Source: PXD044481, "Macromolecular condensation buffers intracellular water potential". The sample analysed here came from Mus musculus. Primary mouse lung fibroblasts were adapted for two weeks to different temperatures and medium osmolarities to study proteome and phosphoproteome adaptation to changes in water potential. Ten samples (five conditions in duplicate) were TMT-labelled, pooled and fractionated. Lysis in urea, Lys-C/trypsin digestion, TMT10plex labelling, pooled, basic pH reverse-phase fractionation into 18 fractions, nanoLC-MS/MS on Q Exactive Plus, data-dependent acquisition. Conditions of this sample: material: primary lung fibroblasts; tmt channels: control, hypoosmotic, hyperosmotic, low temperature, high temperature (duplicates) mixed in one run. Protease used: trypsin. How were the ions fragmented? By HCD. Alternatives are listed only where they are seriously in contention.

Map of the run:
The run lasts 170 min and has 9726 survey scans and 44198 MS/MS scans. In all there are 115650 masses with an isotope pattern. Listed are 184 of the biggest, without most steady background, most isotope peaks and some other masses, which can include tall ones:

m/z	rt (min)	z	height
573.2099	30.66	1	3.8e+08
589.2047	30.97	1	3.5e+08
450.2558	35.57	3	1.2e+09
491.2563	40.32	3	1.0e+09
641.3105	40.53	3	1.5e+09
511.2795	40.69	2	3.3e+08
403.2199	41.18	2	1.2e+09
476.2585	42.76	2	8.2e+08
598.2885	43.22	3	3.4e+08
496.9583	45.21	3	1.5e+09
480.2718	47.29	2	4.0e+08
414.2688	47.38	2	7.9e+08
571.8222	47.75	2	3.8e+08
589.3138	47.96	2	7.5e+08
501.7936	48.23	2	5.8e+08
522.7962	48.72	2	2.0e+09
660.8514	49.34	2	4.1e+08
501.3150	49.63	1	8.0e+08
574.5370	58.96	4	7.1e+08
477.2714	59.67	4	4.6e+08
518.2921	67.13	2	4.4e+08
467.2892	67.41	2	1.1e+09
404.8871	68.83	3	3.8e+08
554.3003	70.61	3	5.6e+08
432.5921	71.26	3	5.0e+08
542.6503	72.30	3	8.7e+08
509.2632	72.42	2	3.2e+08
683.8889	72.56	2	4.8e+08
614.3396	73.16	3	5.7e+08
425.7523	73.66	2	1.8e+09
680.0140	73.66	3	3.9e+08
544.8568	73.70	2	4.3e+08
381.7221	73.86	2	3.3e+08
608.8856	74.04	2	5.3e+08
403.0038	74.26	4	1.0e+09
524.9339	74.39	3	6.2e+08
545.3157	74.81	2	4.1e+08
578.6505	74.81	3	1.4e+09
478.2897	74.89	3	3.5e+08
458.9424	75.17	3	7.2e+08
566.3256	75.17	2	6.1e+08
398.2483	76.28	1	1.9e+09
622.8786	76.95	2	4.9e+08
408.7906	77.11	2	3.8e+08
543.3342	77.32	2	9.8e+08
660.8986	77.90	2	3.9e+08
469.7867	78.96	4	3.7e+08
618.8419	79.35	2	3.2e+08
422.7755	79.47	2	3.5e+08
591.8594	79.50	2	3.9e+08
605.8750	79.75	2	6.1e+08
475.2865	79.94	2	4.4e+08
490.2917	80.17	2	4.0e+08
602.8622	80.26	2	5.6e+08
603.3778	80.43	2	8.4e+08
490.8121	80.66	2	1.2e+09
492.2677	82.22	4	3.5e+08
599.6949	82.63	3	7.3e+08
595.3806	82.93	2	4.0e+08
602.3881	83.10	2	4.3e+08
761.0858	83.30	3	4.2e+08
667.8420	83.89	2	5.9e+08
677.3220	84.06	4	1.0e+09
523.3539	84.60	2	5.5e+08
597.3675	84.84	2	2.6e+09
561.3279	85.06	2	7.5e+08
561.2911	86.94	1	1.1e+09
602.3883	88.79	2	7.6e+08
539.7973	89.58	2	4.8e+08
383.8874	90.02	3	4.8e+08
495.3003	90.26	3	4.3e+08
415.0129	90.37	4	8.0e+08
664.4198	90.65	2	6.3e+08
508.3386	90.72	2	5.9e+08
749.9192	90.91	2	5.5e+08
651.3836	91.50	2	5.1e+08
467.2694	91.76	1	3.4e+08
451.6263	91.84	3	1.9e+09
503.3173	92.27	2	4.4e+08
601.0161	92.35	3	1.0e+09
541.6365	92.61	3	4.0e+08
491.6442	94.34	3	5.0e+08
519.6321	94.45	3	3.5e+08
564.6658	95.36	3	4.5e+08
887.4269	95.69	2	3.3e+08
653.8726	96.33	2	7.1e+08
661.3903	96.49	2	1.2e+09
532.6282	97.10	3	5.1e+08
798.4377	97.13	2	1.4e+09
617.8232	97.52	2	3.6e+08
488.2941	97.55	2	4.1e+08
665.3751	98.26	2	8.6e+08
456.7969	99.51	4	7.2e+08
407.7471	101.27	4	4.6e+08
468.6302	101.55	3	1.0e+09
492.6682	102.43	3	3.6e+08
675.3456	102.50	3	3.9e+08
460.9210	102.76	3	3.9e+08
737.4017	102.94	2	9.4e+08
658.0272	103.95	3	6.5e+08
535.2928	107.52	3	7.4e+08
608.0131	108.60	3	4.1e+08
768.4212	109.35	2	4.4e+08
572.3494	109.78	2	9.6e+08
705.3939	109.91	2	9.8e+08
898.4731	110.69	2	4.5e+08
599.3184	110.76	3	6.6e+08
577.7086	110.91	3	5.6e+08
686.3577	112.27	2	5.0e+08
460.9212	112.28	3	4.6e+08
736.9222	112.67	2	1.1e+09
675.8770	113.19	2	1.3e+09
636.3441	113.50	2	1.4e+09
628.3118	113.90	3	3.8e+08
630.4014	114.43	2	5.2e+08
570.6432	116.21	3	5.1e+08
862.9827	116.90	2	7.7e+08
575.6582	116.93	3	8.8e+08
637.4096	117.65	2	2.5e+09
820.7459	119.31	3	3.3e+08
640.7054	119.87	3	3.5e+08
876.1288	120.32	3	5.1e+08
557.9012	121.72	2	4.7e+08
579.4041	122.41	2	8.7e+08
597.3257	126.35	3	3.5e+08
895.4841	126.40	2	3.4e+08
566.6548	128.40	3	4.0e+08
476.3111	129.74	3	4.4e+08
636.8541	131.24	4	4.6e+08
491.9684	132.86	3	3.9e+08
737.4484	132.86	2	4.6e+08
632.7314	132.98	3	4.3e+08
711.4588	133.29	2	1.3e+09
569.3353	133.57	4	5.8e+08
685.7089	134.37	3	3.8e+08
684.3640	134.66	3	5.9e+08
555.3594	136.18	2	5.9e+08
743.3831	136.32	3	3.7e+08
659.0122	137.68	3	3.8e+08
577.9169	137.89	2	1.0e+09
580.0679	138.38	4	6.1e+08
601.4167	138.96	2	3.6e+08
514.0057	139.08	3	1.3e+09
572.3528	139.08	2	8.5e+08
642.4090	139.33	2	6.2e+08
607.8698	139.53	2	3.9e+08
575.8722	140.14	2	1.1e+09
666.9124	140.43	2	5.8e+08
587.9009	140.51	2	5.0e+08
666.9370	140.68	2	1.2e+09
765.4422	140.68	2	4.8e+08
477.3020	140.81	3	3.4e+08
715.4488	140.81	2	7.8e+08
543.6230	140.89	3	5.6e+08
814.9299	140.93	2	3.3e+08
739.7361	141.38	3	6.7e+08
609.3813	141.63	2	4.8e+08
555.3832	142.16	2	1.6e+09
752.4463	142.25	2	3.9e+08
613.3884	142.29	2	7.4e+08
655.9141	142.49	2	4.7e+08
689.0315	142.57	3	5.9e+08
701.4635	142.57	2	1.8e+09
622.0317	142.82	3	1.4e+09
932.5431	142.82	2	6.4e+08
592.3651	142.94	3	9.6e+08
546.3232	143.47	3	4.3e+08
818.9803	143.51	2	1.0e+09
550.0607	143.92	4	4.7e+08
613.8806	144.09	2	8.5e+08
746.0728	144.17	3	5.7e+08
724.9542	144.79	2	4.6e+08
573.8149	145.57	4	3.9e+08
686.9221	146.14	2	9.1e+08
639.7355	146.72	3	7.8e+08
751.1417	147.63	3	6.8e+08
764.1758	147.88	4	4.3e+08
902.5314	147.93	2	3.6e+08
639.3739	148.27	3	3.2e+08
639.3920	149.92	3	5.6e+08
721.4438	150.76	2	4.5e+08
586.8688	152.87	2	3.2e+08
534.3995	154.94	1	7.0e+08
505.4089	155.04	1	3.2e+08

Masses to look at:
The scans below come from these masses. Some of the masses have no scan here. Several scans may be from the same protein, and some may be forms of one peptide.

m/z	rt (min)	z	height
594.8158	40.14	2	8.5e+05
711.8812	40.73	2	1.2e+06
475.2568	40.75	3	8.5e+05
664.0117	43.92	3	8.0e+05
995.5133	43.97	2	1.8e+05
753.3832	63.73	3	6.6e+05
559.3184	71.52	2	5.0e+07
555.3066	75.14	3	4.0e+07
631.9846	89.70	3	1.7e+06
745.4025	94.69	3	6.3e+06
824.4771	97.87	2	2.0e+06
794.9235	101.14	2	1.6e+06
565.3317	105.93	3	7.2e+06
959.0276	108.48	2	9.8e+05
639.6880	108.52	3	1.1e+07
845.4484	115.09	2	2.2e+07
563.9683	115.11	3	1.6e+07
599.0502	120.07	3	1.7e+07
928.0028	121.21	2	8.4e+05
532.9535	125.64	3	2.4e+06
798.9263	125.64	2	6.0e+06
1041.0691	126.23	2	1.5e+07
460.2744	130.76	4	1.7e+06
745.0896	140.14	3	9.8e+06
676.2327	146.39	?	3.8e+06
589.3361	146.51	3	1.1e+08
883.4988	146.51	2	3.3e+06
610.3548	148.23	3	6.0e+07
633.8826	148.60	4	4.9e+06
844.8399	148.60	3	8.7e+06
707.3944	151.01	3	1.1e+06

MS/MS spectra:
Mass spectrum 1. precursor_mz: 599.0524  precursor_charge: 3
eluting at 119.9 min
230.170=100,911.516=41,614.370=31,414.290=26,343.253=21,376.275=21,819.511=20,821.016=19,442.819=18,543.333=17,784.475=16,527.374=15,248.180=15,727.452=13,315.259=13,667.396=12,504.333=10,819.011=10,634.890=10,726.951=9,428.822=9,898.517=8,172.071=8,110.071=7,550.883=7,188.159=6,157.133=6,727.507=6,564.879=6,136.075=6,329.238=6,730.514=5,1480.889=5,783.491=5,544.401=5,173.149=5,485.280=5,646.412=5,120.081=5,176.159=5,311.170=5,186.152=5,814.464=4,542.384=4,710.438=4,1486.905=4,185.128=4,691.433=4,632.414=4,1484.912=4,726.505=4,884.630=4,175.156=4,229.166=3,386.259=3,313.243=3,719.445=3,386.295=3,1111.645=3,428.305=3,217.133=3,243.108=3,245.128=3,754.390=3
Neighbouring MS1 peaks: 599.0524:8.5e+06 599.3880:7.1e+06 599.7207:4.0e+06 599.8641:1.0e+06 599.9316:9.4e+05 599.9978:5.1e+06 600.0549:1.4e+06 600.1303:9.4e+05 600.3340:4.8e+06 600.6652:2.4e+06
Peak identities: y1 376.28, y2 504.33, y3 667.40, y4 814.46, y5 911.52, y6++ 634.89, y7++ 691.43, y8++ 726.95, b1 343.25, b2 414.29, b3 527.37, b4 884.63, b4++ 442.82, b6++ 564.88, b7++ 646.41, b8++ 710.44, a1 315.26, a2 386.30, int. AIK(tmt) 542.38, imm. F 120.08, imm. Y 136.08, cleaved tag 230.17, y8++ M+1 727.45
Assignment: (tmt)-LAIK(tmt)PFYQK(tmt)
Match confidence: firm, 99%
Protein: PHD and RING finger domain-containing protein 1 (Phrf1, A6H619)

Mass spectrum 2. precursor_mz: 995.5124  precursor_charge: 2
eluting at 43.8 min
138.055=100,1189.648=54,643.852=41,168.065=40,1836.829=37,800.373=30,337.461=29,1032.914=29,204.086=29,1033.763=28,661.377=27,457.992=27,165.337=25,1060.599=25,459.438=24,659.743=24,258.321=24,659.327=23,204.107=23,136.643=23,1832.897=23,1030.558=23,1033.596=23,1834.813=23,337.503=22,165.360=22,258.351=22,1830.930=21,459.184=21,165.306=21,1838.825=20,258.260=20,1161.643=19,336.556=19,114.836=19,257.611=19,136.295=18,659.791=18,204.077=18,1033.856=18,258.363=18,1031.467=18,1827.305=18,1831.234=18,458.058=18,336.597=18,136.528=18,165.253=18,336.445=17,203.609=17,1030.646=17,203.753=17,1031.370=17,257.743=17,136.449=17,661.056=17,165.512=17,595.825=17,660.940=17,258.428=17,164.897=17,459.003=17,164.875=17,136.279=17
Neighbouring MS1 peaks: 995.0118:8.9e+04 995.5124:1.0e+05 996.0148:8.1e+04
Peak identities: y8 800.37, b6 1060.60, b7 1189.65, b8++ 643.85
Assignment: (tmt)-K(tmt)TEGGEEPPTQGAET as its M+1 isotope
Match confidence: speculative, 35%
Protein: PHD and RING finger domain-containing protein 1 (Phrf1, A6H619), if the peptide is right

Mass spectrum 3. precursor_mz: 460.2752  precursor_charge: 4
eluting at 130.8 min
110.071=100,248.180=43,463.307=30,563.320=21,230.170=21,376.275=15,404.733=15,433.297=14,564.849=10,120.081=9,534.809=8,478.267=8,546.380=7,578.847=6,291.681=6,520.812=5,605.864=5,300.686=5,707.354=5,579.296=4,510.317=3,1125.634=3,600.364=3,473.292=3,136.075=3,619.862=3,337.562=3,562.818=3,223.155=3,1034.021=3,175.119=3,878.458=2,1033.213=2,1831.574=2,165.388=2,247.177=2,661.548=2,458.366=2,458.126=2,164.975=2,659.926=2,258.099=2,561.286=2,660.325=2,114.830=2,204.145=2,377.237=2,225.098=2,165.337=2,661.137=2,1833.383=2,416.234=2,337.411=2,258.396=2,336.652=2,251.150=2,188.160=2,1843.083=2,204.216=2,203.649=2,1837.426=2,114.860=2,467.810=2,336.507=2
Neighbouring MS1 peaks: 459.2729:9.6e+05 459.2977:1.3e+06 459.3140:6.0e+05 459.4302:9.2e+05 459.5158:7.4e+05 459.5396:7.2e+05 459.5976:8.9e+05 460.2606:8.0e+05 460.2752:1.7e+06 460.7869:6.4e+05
Peak identities: nothing assigned
Assignment: none found

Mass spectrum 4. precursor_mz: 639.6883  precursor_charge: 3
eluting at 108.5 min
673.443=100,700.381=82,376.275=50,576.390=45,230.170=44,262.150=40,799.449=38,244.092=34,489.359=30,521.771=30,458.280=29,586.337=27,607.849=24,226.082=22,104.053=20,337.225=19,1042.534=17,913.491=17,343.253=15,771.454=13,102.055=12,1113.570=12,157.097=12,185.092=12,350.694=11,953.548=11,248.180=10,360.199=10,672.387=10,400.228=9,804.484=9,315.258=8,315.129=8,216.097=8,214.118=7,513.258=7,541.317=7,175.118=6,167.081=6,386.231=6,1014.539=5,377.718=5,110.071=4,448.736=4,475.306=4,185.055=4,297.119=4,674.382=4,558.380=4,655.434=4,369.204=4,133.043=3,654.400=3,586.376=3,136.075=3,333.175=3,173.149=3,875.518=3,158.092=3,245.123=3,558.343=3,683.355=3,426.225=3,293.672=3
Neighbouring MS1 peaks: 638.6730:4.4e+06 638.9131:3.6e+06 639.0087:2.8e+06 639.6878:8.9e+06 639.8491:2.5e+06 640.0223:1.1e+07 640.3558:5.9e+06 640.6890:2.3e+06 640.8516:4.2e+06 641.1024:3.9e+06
Peak identities: y1 376.28, y2 489.36, y3 576.39, y4 673.44, y4++ 337.23, y5 804.48, y6 875.52, b1 343.25, b2 458.28, b3 586.34, b4 700.38, b5 799.45, b6 913.49, b7 1042.53, b8 1113.57, y3-H2O 558.38, y4-H2O 655.43, b4-NH3 683.36, a1 315.26, a3 558.34, a4 672.39, a5 771.45, a7 1014.54, int. PS-CO 157.10, int. PS-H2O 167.08, int. PS 185.09, int. NV 214.12, int. DQ-CO 216.10, int. DQ 244.09, int. NEA-H2O 297.12, int. NEA 315.13, imm. E 102.06, imm. M 104.05, cleaved tag 230.17
Assignment: (tmt)-LDQNVNEAMPSLK(tmt)
Match confidence: firm, 99%
Protein: Keratinocyte-associated transmembrane protein 2 (Kct2, Q8K201) (or a close relative)

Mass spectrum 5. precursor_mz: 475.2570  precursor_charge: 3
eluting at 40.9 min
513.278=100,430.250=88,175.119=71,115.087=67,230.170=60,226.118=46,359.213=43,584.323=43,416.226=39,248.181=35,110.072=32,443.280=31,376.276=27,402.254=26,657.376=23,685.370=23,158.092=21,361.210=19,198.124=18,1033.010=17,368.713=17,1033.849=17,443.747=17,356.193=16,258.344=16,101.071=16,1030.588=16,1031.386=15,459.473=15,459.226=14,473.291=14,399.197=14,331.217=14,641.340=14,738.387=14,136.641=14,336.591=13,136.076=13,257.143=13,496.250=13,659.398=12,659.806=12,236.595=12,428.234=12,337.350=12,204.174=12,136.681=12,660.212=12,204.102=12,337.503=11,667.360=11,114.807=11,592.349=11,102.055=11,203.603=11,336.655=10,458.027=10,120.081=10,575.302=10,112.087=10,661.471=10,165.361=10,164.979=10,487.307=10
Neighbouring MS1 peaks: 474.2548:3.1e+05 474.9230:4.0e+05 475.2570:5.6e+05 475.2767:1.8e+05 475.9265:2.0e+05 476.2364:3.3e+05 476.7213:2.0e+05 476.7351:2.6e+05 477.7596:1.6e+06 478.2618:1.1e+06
Peak identities: y1 175.12, y4 416.23, y5 513.28, y5++ 257.14, y6 641.34, y7 738.39, b1 359.21, b2 430.25, b4 584.32, b5 685.37, y1-NH3 158.09, y4-NH3 399.20, y5-NH3 496.25, b5-H2O 667.36, a1 331.22, a2 402.25, a5 657.38, int. APG 226.12, imm. Q 101.07, imm. E 102.06, imm. R-NH3 112.09, cleaved tag 230.17
Assignment: (tmt)-EAPGTPQPPGSR as its M+1 isotope
Match confidence: firm, 99%
Protein: NHS-like protein 3 (Nhsl3, A2A7S8)

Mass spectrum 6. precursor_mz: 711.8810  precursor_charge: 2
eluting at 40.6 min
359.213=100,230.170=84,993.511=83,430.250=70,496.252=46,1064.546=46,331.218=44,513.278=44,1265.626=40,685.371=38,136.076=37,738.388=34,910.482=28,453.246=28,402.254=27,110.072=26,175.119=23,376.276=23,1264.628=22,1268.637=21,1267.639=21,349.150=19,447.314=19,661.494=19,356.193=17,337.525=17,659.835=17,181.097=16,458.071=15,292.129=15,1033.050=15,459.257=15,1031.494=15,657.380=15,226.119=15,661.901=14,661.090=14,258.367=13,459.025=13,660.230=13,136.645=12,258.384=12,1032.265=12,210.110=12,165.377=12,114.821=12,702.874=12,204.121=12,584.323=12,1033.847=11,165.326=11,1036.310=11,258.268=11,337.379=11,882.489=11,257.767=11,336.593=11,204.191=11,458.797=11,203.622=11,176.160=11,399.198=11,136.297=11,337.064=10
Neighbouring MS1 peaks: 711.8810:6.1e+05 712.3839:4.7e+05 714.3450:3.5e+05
Peak identities: y1 175.12, y5 513.28, y7 738.39, y10 993.51, y11 1064.55, b1 359.21, b2 430.25, b4 584.32, b5 685.37, b7 910.48, y4-NH3 399.20, y5-NH3 496.25, a1 331.22, a2 402.25, a5 657.38, a7 882.49, parent-H2O++ 702.87, int. PQ 226.12, cleaved tag 230.17
Assignment: (tmt)-EAPGTPQPPGSR
Match confidence: firm, 99%
Protein: NHS-like protein 3 (Nhsl3, A2A7S8)

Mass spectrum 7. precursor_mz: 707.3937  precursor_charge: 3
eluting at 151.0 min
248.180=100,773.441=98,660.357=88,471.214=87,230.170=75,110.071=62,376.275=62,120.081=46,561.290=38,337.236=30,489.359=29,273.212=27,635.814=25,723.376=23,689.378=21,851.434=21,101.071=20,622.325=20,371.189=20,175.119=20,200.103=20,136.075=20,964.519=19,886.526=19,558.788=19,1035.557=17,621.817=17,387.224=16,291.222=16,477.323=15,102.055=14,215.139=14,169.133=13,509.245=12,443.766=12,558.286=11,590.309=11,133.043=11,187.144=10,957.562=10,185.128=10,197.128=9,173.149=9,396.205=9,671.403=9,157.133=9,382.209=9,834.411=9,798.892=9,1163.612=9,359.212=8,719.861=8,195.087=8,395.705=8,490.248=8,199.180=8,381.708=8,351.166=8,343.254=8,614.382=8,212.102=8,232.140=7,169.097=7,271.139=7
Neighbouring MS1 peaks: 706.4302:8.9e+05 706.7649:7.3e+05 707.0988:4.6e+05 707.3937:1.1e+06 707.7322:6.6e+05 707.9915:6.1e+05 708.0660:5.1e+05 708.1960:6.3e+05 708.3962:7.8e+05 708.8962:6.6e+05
Peak identities: y1 175.12, y2 232.14, y4 509.25, y5 622.33, y6 723.38, y7 851.43, y8 964.52, y9 1035.56, y10 1163.61, b1 359.21, b2 490.25, b3 561.29, b4 660.36, b5 773.44, b6 886.53, b7 957.56, y7-NH3 834.41, int. AQA 271.14, imm. Q 101.07, imm. E 102.06, imm. Y 136.08, cleaved tag 230.17
Assignment: (tmt)-EMAVLIAQALQTINYGR
Match confidence: firm, 99%
Protein: Inositol monophosphatase 2 (Impa2, Q91UZ5)

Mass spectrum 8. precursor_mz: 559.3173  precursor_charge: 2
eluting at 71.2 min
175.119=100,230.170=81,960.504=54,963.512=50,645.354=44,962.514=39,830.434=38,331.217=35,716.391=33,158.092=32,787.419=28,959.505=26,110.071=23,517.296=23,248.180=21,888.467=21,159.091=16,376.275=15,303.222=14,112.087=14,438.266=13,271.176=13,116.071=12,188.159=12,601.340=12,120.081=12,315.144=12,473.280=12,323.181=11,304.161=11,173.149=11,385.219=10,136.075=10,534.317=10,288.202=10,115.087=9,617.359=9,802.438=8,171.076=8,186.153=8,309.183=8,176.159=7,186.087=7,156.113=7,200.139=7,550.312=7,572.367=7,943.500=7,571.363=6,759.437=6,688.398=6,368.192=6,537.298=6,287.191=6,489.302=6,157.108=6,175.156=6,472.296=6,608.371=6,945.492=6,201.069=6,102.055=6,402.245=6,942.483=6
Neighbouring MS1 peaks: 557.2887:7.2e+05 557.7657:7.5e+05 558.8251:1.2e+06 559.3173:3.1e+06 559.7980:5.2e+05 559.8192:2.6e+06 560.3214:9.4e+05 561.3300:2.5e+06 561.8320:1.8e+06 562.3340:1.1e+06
Peak identities: y1 175.12, y2 288.20, y3 402.25, y4 473.28, y5 601.34, y6 787.42, b1 331.22, b2 517.30, b3 645.35, b4 716.39, b5 830.43, y1-H2O 157.11, y1-NH3 158.09, y2-NH3 271.18, y3-NH3 385.22, a1 303.22, a2 489.30, a3 617.36, a4 688.40, a5 802.44, parent-H2O++ 550.31, int. AN 186.09, int. WQ 315.14, imm. R-NH3 112.09, imm. W 159.09, cleaved tag 230.17
Assignment: (tmt)-TWQANLR
Match confidence: firm, 99%
Protein: Eukaryotic translation initiation factor 4E (Eif4e, P63073)

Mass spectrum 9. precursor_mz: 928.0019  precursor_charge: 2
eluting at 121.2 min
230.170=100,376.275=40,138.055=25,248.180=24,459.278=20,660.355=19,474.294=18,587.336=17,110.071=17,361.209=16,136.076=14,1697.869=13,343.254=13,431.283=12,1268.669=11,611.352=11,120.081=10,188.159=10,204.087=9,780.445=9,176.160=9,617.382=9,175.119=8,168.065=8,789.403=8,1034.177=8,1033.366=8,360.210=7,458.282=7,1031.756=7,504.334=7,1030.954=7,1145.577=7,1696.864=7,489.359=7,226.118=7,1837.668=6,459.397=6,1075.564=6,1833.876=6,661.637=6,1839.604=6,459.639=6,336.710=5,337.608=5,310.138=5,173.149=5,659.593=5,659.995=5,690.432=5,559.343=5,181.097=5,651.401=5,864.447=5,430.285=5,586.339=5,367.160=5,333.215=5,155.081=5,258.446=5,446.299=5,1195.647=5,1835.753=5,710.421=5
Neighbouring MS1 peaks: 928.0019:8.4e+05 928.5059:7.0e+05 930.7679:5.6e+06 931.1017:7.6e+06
Peak identities: y1 376.28, y2 489.36, y4 690.43, y9 1195.65, b1 361.21, b2 474.29, b4 660.36, b5 789.40, a1 333.22, a2 446.30, imm. F 120.08, cleaved tag 230.17
Assignment: (tmt)-MLADEFGTASNIK(tmt)
Match confidence: firm, 99%
Protein: Eukaryotic peptide chain release factor subunit 1 (Etf1, Q8BWY3)

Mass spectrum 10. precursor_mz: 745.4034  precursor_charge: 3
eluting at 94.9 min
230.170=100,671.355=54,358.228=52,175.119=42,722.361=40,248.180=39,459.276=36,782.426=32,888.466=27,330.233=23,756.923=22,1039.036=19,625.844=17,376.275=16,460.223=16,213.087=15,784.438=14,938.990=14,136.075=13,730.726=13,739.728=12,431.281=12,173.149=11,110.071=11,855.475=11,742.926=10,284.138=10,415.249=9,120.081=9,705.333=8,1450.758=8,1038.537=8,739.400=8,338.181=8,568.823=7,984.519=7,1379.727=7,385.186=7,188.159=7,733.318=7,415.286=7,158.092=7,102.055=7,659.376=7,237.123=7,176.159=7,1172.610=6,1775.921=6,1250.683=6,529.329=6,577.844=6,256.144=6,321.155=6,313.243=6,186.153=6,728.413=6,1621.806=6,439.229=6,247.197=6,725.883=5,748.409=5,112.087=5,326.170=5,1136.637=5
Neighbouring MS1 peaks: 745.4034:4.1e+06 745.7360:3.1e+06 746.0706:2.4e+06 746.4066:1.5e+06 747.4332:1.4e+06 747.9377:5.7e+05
Peak identities: y1 175.12, y2 338.18, y3 439.23, y5 722.36, y7 1136.64, y7++ 568.82, y8 1250.68, y8++ 625.84, y9 1379.73, y10 1450.76, y10++ 725.88, y11++ 782.43, y13 1775.92, y13++ 888.47, y14++ 938.99, b1 358.23, b2 459.28, b4 671.36, b5 784.44, b6 855.48, b7 984.52, b10++ 756.92, y1-NH3 158.09, y2-NH3 321.16, y5-NH3 705.33, b10-NH3++ 748.41, a1 330.23, a2 431.28, parent-H2O+++ 739.40, parent-NH3+++ 739.73, int. PD 213.09, int. PW-CO 256.14, int. PW 284.14, int. PDL 326.17, int. PWT 385.19, int. GK(tmt) 415.29, int. NGK(tmt) 529.33, imm. E 102.06, imm. R-NH3 112.09, imm. Y 136.08, cleaved tag 230.17
Assignment: (tmt)-QTPDLAENGK(tmt)PWTYR
Match confidence: firm, 99%
Protein: Myb-binding protein 1A (Mybbp1a, Q7TPV4)

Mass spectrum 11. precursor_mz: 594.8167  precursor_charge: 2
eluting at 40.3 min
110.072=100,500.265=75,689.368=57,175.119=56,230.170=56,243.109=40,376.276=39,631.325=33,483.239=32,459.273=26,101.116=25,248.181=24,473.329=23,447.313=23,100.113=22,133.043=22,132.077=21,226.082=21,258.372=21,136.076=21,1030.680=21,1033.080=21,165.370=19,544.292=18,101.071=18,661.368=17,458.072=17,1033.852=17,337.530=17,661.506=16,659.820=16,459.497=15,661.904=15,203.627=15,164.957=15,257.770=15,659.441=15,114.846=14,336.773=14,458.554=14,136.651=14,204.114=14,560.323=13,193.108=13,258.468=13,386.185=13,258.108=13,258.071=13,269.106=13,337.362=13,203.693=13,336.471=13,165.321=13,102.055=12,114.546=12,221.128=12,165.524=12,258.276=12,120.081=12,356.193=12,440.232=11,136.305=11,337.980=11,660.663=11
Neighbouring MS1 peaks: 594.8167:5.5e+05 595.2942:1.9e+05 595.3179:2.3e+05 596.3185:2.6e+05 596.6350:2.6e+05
Peak identities: y1 175.12, y4 500.27, b3 459.27, b4 560.32, b5 689.37, y3-NH3 386.19, y4-NH3 483.24, a5 661.37, imm. E 102.06, cleaved tag 230.17
Assignment: (tmt)-GTATEPPMR
Match confidence: good, 95%
Protein: CTTNBP2 N-terminal-like protein (Cttnbp2nl, Q99LJ0)

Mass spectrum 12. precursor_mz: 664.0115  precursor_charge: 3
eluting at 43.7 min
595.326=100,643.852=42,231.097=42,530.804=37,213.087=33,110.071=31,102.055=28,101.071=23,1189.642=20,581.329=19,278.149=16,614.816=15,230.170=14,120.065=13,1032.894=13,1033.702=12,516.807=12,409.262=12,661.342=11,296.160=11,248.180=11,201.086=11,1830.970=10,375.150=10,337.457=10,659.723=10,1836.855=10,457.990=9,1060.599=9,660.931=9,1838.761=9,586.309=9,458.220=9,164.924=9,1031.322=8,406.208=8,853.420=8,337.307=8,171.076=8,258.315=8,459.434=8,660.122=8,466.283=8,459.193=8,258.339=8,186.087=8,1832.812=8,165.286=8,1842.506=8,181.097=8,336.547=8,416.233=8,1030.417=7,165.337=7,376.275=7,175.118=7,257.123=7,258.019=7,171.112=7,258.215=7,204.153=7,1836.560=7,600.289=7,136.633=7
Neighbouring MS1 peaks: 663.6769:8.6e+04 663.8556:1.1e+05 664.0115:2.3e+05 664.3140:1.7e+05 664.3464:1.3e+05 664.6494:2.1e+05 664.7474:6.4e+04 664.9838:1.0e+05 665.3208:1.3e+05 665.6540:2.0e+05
Peak identities: y1 120.07, b3++ 409.26, b5++ 466.28, b6 1060.60, b6++ 530.80, b7 1189.64, b7++ 595.33, b8++ 643.85, y1-H2O 102.06, y2-H2O 231.10, int. QGA 257.12, int. PPT-H2O 278.15, int. PPT 296.16, imm. Q 101.07, cleaved tag 230.17
Assignment: (tmt)-K(tmt)TEGGEEPPTQGAET as its M+1 isotope
Match confidence: good, 85%
Protein: PHD and RING finger domain-containing protein 1 (Phrf1, A6H619)

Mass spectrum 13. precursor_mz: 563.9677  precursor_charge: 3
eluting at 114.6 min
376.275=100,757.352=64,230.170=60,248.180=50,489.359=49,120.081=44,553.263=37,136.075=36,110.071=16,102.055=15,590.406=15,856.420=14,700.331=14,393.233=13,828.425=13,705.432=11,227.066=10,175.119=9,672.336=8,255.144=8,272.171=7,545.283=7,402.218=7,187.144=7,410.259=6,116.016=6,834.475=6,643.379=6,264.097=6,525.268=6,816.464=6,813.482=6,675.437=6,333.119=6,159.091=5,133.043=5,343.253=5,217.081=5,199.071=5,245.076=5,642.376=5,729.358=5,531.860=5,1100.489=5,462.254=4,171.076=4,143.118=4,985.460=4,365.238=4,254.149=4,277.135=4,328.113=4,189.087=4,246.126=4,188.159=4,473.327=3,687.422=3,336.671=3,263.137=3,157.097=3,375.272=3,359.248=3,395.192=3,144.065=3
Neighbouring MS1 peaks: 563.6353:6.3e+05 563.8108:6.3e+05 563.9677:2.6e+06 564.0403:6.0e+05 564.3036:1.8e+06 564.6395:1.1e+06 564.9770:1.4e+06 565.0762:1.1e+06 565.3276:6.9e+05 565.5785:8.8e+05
Peak identities: y1 376.28, y2 489.36, y3 590.41, y4 705.43, y5 834.48, b1 393.23, b2 553.26, b3 700.33, b4 757.35, b5 856.42, b6 985.46, b7 1100.49, y1-NH3 359.25, y4-H2O 687.42, y5-H2O 816.46, a1 365.24, a2 525.27, a3 672.34, a4 729.36, a5 828.43, int. GV 157.10, int. DT-CO 189.09, int. DT-H2O 199.07, int. DT 217.08, int. ED-H2O 227.07, int. ED 245.08, imm. E 102.06, imm. F 120.08, imm. C(cam) 133.04, imm. Y 136.08, cleaved tag 230.17
Assignment: (tmt)-YC(cam)FGVEDTLK(tmt)
Match confidence: firm, 99%
Protein: Eukaryotic peptide chain release factor subunit 1 (Etf1, Q8BWY3)

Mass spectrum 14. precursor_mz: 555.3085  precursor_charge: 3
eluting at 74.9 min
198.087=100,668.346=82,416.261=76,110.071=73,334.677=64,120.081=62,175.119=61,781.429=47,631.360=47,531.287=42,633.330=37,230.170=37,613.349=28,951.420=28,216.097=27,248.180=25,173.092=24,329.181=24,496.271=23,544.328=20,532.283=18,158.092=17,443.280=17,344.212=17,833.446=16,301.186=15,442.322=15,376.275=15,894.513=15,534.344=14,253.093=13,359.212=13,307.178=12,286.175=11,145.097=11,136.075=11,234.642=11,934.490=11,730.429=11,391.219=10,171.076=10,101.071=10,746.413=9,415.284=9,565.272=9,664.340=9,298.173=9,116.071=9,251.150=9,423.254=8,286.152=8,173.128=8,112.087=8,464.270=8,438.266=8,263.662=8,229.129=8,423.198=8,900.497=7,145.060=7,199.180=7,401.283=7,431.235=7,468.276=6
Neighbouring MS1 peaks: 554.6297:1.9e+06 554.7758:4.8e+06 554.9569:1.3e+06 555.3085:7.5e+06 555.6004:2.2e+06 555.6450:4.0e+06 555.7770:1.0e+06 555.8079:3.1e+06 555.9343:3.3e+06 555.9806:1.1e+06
Peak identities: y1 175.12, y3 431.24, y4 532.28, y5 633.33, y6 746.41, y7 833.45, y8 934.49, b1 344.21, b2 443.28, b3 544.33, b4 631.36, b5 730.43, y1-NH3 158.09, y2-NH3 286.15, b4-H2O 613.35, b7-H2O 900.50, a2 415.28, imm. Q 101.07, imm. R-NH3 112.09, cleaved tag 230.17
Assignment: (tmt)-NVTSVTSLTTQQR
Match confidence: firm, 99%
Protein: Myb-binding protein 1A (Mybbp1a, Q7TPV4)

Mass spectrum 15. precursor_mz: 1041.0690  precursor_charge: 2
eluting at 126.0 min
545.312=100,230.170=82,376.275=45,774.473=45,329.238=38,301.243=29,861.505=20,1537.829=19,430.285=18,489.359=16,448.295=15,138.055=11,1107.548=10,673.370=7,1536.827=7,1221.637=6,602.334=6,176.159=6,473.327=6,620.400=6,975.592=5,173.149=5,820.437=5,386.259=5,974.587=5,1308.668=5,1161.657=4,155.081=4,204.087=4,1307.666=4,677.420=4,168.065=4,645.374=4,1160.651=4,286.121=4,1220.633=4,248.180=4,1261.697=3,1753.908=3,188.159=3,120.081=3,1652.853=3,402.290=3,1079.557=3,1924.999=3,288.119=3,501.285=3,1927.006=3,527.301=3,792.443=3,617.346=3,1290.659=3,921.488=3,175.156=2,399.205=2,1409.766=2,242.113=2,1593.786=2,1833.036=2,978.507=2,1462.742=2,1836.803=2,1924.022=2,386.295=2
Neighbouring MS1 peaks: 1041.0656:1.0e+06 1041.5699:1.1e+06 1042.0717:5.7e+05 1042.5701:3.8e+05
Peak identities: y9 1261.70, y11 1536.83, b3 545.31, b4 673.37, b5 820.44, b3-H2O 527.30, a4 645.37, a5 792.44, imm. F 120.08, cleaved tag 230.17
Assignment: (tmt)-ESVQFAQSNLTK(tmt)DR
Match confidence: speculative, 30%
Protein: Potassium voltage-gated channel subfamily KQT member 5 (Kcnq5, Q9JK45), if the peptide is right

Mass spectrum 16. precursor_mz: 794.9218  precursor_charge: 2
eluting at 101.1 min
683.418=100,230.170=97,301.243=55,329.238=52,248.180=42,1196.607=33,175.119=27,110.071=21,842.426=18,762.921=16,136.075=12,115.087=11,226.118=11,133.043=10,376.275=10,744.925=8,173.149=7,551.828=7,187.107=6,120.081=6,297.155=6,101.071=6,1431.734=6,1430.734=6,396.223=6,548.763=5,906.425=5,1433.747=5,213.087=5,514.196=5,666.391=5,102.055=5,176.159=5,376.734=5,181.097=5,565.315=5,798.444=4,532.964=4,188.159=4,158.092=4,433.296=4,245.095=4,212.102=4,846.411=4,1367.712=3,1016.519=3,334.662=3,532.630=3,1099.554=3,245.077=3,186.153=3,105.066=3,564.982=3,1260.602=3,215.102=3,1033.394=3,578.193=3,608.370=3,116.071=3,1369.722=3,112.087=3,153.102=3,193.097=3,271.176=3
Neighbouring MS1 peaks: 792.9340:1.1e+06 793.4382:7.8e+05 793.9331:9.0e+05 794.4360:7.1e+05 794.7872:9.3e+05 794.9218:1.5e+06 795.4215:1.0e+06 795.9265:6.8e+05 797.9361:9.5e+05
Peak identities: y1 175.12, y6 683.42, y7 798.44, y9 1016.52, y11 1260.60, b1 329.24, b6 906.43, y1-NH3 158.09, y2-NH3 271.18, y6-NH3 666.39, y10-CH4SO 1099.55, y11-CH4SO 1196.61, b6-CH4SO 842.43, a1 301.24, parent-CH4SO++ 762.92, int. PQA 297.16, int. PQAV 396.22, int. PM(ox)MSD 578.19, imm. Q 101.07, imm. R-NH3 112.09, cleaved tag 230.17
Assignment: (tmt)-VPM(ox)MSDPQAVLR
Match confidence: good, 85%
Protein: Pigment epithelium-derived factor (SERPINF1, Q95121, Bos taurus), a common contaminant

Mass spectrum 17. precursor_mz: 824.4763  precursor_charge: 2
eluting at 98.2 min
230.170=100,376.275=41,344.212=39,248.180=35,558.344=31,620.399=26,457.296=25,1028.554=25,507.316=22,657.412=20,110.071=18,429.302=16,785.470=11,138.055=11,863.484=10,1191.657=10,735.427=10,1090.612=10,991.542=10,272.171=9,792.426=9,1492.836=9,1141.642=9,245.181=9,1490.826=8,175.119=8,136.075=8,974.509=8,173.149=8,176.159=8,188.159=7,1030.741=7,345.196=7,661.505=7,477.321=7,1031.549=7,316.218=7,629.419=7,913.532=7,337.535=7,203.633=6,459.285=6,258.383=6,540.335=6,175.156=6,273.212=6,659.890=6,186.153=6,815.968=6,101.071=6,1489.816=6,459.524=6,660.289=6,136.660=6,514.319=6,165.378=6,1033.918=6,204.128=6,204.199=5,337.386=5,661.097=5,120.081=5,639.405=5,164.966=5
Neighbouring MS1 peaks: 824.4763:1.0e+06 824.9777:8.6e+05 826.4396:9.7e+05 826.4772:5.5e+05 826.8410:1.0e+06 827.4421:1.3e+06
Peak identities: y1 376.28, y2 507.32, y3 620.40, y4 735.43, y5 863.48, y6 991.54, y7 1090.61, y8 1191.66, b1 344.21, b2 457.30, b3 558.34, b4 657.41, b5 785.47, b6 913.53, b7 1028.55, b8 1141.64, y6-NH3 974.51, b3-H2O 540.34, b4-H2O 639.41, a1 316.22, a2 429.30, a4 629.42, parent-NH3++ 815.97, imm. Q 101.07, cleaved tag 230.17
Assignment: (tmt)-NLTVQQDIMK(tmt)
Match confidence: firm, 99%
Protein: Hydroxyacylglutathione hydrolase, mitochondrial (Hagh, Q99KB8)

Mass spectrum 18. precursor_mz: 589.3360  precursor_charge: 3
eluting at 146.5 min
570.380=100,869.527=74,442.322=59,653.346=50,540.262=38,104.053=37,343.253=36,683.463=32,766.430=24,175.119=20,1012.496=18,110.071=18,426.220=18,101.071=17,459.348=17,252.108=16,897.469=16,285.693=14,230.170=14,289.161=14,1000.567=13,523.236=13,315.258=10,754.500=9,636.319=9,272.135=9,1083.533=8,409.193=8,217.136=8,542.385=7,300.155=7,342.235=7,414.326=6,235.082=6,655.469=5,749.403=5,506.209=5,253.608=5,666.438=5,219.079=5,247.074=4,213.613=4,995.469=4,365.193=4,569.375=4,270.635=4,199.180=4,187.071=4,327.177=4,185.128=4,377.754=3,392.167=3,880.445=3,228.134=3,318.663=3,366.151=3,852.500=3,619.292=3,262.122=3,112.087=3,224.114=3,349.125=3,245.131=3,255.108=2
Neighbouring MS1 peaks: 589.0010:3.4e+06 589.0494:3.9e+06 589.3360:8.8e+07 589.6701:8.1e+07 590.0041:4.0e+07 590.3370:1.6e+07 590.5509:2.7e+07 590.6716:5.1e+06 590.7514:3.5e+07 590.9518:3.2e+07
Peak identities: y1 175.12, y2 289.16, y3 426.22, y3++ 213.61, y4 540.26, y4++ 270.64, y5 653.35, y5++ 327.18, y6 766.43, y7 897.47, y8 1012.50, y9 1083.53, b1 343.25, b2 442.32, b3 570.38, b4 683.46, b5 754.50, b6 869.53, b7 1000.57, y2-NH3 272.14, y3-NH3 409.19, y4-NH3 523.24, y4-NH3++ 262.12, y5-NH3 636.32, y5-NH3++ 318.66, y6-NH3 749.40, y7-NH3 880.45, y8-NH3 995.47, b4-NH3 666.44, b6-NH3 852.50, a1 315.26, a2 414.33, a3 542.39, a4 655.47, int. LA 185.13, int. AD 187.07, int. ML-CO 217.14, int. DM-CO 219.08, int. NH-CO 224.11, int. VQ 228.13, int. ML 245.13, int. DM 247.07, int. NH 252.11, int. LAD 300.16, int. LNH 365.19, int. NHN 366.15, imm. Q 101.07, imm. M 104.05, imm. H 110.07, imm. R-NH3 112.09, cleaved tag 230.17
Assignment: (tmt)-LVQLADMLLNHNR
Match confidence: firm, 99%
Protein: Myb-binding protein 1A (Mybbp1a, Q7TPV4)

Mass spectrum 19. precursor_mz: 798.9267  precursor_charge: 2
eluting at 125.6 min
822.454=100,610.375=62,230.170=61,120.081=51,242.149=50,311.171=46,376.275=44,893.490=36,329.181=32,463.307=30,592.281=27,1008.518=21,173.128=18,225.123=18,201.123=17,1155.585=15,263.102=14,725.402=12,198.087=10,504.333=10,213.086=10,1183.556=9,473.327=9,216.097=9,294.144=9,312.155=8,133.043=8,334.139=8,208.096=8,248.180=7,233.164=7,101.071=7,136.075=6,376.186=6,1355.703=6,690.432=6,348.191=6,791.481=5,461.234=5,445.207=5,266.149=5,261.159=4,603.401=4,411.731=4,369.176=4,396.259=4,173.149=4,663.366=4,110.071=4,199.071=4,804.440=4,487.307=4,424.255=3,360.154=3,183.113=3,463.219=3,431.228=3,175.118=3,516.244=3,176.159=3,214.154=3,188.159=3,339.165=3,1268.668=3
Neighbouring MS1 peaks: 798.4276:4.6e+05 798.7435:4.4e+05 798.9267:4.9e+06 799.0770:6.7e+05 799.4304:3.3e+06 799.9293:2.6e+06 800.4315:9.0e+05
Peak identities: y1 376.28, y2 463.31, y3 610.38, y4 725.40, y5 822.45, y6 893.49, y7 1008.52, y8 1155.59, y9 1268.67, y10 1355.70, b2 242.15, b3 329.18, y5-H2O 804.44, b2-NH3 225.12, b3-H2O 311.17, b3-NH3 312.16, b4-H2O 424.26, a2 214.15, int. SL-CO 173.13, int. SL-H2O 183.11, int. QS-H2O 198.09, int. SL 201.12, int. PD 213.09, int. QS 216.10, int. LF-CO 233.16, int. LF 261.16, int. FD 263.10, int. FDA 334.14, int. SLF 348.19, int. PDF 360.15, int. LFD 376.19, int. SLFD 463.22, imm. Q 101.07, imm. F 120.08, cleaved tag 230.17
Assignment: LQSLFDAPDFSK(tmt)
Match confidence: firm, 99%
Protein: Pigment epithelium-derived factor (SERPINF1, Q95121, Bos taurus), a common contaminant

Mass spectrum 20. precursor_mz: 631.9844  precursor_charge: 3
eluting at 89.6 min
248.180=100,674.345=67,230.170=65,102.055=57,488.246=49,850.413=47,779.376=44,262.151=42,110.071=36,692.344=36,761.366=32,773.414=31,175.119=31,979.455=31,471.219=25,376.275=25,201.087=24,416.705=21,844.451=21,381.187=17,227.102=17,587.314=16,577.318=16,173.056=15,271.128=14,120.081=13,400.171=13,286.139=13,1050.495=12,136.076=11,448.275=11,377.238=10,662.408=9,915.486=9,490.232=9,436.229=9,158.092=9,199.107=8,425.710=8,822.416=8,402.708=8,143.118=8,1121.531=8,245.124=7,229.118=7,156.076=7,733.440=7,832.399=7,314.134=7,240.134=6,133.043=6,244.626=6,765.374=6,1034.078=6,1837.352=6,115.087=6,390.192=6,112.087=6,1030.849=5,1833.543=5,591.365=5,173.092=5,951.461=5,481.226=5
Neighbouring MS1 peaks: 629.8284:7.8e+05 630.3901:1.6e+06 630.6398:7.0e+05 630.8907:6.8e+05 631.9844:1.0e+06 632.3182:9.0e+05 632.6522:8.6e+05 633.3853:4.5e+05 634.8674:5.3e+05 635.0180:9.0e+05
Peak identities: y1 175.12, y2 262.15, y4 488.25, y4++ 244.63, y5 587.31, y6 674.35, y7 773.41, y8 844.45, y9 915.49, b1 377.24, b2 448.28, b3 577.32, b4 692.34, b5 779.38, b6 850.41, b7 979.46, b8 1050.50, b9 1121.53, y1-NH3 158.09, y2-NH3 245.12, y4-NH3 471.22, b5-H2O 761.37, b6-H2O 832.40, a6 822.42, a7 951.46, int. AE-CO 173.09, int. PE-CO 199.11, int. AE 201.09, int. PE 227.10, int. PES 314.13, imm. E 102.06, imm. R-NH3 112.09, imm. F 120.08, cleaved tag 230.17
Assignment: (tmt)-FAEDSAEAAVSVPESR
Match confidence: firm, 99%
Protein: UPF0688 protein C1orf174 homolog (Q80WR5)

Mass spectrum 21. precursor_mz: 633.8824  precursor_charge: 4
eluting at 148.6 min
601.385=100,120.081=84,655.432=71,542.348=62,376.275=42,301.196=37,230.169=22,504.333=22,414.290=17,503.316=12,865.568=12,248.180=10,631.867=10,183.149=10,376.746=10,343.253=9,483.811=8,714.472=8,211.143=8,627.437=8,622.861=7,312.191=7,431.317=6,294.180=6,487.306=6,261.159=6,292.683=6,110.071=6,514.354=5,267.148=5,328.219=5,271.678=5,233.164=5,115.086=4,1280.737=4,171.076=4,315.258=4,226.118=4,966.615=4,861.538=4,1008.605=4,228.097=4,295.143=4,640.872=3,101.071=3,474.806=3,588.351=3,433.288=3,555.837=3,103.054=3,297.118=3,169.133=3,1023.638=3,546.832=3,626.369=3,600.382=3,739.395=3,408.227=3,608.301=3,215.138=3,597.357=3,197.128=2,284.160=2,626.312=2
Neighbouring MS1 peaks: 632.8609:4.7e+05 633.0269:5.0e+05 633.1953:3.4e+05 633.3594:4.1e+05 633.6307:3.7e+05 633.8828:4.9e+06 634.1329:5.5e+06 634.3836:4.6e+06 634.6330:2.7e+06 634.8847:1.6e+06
Peak identities: y1 376.28, y2 504.33, y3 601.39, y3++ 301.20, y4 714.47, y5 861.54, y6 1008.61, b1 343.25, b2 414.29, b3 542.35, b4 655.43, b6 865.57, b7 966.62, b8 1023.64, y2-NH3 487.31, y3-NH3++ 292.68, b11-H2O 1280.74, a1 315.26, a3 514.35, a4 627.44, int. LP-CO 183.15, int. LT-H2O 197.13, int. LP 211.14, int. LT 215.14, int. PQ 226.12, int. IF-CO 233.16, int. IF 261.16, int. FF-CO 267.15, int. PLT-H2O 294.18, int. FF 295.14, int. PLT 312.19, int. IFF 408.23, imm. Q 101.07, imm. F 120.08, cleaved tag 230.17
Assignment: (tmt)-IAQLPLTGSTSIIFFLPQK(tmt)
Match confidence: firm, 99%
Protein: Pigment epithelium-derived factor (SERPINF1, Q95121, Bos taurus), a common contaminant

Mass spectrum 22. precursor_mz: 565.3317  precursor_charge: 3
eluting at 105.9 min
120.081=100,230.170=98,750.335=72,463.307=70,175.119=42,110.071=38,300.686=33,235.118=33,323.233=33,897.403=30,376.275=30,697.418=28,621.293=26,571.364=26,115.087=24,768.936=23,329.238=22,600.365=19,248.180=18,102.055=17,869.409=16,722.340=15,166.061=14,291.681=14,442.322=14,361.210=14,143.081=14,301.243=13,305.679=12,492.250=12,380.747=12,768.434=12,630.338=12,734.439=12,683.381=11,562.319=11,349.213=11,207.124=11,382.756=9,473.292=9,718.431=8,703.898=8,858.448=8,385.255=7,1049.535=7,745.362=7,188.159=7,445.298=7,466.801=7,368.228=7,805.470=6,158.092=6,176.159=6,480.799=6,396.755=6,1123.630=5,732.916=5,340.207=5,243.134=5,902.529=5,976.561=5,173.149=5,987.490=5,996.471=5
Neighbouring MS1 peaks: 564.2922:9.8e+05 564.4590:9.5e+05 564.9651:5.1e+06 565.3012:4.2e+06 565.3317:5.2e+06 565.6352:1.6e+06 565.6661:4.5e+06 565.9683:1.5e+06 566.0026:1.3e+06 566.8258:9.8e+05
Peak identities: y1 175.12, y3++ 323.23, y4++ 380.75, y6 976.56, y7 1123.63, y7++ 562.32, y9++ 683.38, b1 329.24, b2 442.32, b3 571.36, b4 718.43, b5 805.47, b7 1049.54, b8++ 703.90, y1-NH3 158.09, a1 301.24, imm. E 102.06, imm. F 120.08, cleaved tag 230.17
Assignment: (tmt)-VIEFSEDK(tmt)IR
Match confidence: firm, 99%
Protein: Tight junction-associated protein 1 (Tjap1, Q9DCD5)
Apparently also in the isolation window: (tmt)-MMEEFVPHSK(tmt) (3+, m/z 564.97): y1 376.28, y2 463.31, b2 492.25, y3 600.37, b3 621.29, y4 697.42, b4 750.34, b5 897.40, b6 996.47

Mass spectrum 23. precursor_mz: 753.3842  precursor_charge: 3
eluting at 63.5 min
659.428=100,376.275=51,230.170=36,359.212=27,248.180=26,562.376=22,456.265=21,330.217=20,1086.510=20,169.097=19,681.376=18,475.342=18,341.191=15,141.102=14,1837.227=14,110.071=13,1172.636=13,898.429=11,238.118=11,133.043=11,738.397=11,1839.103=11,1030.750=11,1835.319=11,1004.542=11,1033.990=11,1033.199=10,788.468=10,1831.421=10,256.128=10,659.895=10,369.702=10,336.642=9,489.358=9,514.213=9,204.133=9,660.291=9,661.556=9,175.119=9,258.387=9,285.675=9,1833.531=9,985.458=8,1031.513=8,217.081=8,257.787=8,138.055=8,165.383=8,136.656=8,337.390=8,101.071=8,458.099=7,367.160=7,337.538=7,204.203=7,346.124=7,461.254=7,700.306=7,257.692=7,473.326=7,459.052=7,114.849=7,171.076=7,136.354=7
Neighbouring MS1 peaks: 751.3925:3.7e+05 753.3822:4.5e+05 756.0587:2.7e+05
Peak identities: y1 376.28, y2 475.34, y3 562.38, y4 659.43, y4++ 330.22, y5 788.47, y7 1004.54, y9 1172.64, b1 359.21, b2 456.27, b4 681.38, b5 738.40, b6 898.43, b7 985.46, b8 1086.51, int. PA-CO 141.10, int. PA 169.10, int. SE 217.08, int. PAS-H2O 238.12, int. PAS 256.13, int. SEE 346.12, int. PASEE 514.21, imm. Q 101.07, imm. C(cam) 133.04, cleaved tag 230.17
Assignment: (tmt)-EPPQGC(cam)STPASEEPSVK(tmt)
Match confidence: firm, 99%
Protein: UPF0688 protein C1orf174 homolog (Q80WR5)

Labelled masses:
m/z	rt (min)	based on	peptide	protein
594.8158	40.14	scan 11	(tmt)-GTATEPPMR	Cttnbp2nl
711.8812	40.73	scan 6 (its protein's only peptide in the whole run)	(tmt)-EAPGTPQPPGSR	Nhsl3 (rests on one peptide)
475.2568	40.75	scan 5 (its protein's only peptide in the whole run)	(tmt)-EAPGTPQPPGSR as its M+1 isotope	Nhsl3 (rests on one peptide)
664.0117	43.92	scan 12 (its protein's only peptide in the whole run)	(tmt)-K(tmt)TEGGEEPPTQGAET as its M+1 isotope	Phrf1 (rests on one peptide)
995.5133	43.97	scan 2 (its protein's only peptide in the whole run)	(tmt)-K(tmt)TEGGEEPPTQGAET as its M+1 isotope (only a guess)	Phrf1, if the peptide is right (rests on one peptide)
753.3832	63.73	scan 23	(tmt)-EPPQGC(cam)STPASEEPSVK(tmt)	UPF0688 protein C1orf174 homolog (Q80WR5)
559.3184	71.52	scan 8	(tmt)-TWQANLR	Eif4e
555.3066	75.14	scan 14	(tmt)-NVTSVTSLTTQQR	Mybbp1a
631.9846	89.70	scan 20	(tmt)-FAEDSAEAAVSVPESR	UPF0688 protein C1orf174 homolog (Q80WR5)
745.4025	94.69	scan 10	(tmt)-QTPDLAENGK(tmt)PWTYR	Mybbp1a
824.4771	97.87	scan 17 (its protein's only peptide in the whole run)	(tmt)-NLTVQQDIMK(tmt)	Hagh (rests on one peptide)
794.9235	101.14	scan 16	(tmt)-VPM(ox)MSDPQAVLR	SERPINF1 of Bos taurus, a contaminant
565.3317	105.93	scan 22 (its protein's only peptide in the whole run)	(tmt)-VIEFSEDK(tmt)IR	Tjap1 (rests on one peptide)
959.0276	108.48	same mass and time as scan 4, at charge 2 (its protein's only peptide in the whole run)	(tmt)-LDQNVNEAMPSLK(tmt)	Kct2 (or a close relative) (rests on one peptide)
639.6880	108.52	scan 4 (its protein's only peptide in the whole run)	(tmt)-LDQNVNEAMPSLK(tmt)	Kct2 (or a close relative) (rests on one peptide)
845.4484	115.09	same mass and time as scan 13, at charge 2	(tmt)-YC(cam)FGVEDTLK(tmt)	Etf1
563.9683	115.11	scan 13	(tmt)-YC(cam)FGVEDTLK(tmt)	Etf1
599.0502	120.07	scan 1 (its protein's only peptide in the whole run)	(tmt)-LAIK(tmt)PFYQK(tmt)	Phrf1 (rests on one peptide)
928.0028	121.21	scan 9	(tmt)-MLADEFGTASNIK(tmt)	Etf1
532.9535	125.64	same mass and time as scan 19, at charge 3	LQSLFDAPDFSK(tmt)	SERPINF1 of Bos taurus, a contaminant
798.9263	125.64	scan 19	LQSLFDAPDFSK(tmt)	SERPINF1 of Bos taurus, a contaminant
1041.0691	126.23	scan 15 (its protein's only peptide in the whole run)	(tmt)-ESVQFAQSNLTK(tmt)DR (only a guess)	Kcnq5, if the peptide is right (rests on one peptide)
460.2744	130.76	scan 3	unlabelled	-
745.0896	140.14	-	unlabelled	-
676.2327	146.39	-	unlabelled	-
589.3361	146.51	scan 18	(tmt)-LVQLADMLLNHNR	Mybbp1a
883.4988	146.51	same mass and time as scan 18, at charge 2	(tmt)-LVQLADMLLNHNR	Mybbp1a
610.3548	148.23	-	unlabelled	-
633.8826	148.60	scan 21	(tmt)-IAQLPLTGSTSIIFFLPQK(tmt)	SERPINF1 of Bos taurus, a contaminant
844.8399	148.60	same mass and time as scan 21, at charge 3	(tmt)-IAQLPLTGSTSIIFFLPQK(tmt)	SERPINF1 of Bos taurus, a contaminant
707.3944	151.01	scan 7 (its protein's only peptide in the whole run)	(tmt)-EMAVLIAQALQTINYGR	Impa2 (rests on one peptide)

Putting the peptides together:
- Scans 1 and 12: 2 peptides of PHD and RING finger domain-containing protein 1 (Phrf1, A6H619). These scans cover residues 1609-1617 and 1668-1682 of its 1682 residues. Scan 2 may belong here too.
- Scans 9 and 13: 2 peptides of Eukaryotic peptide chain release factor subunit 1 (Etf1, Q8BWY3). These scans cover residues 51-63 and 301-310 of its 437 residues.
- Scans 10, 14 and 18: 3 peptides of Myb-binding protein 1A (Mybbp1a, Q7TPV4). These scans cover residues 528-568 of its 1344 residues.
- Scans 16, 19 and 21: 3 peptides of Pigment epithelium-derived factor (SERPINF1, Q95121, Bos taurus), a common contaminant. These scans cover residues 239-250, 261-279 and 332-343 of its 416 residues.
- Scans 20 and 23: 2 peptides of UPF0688 protein C1orf174 homolog (Q80WR5). These scans cover residues 96-128 of its 230 residues.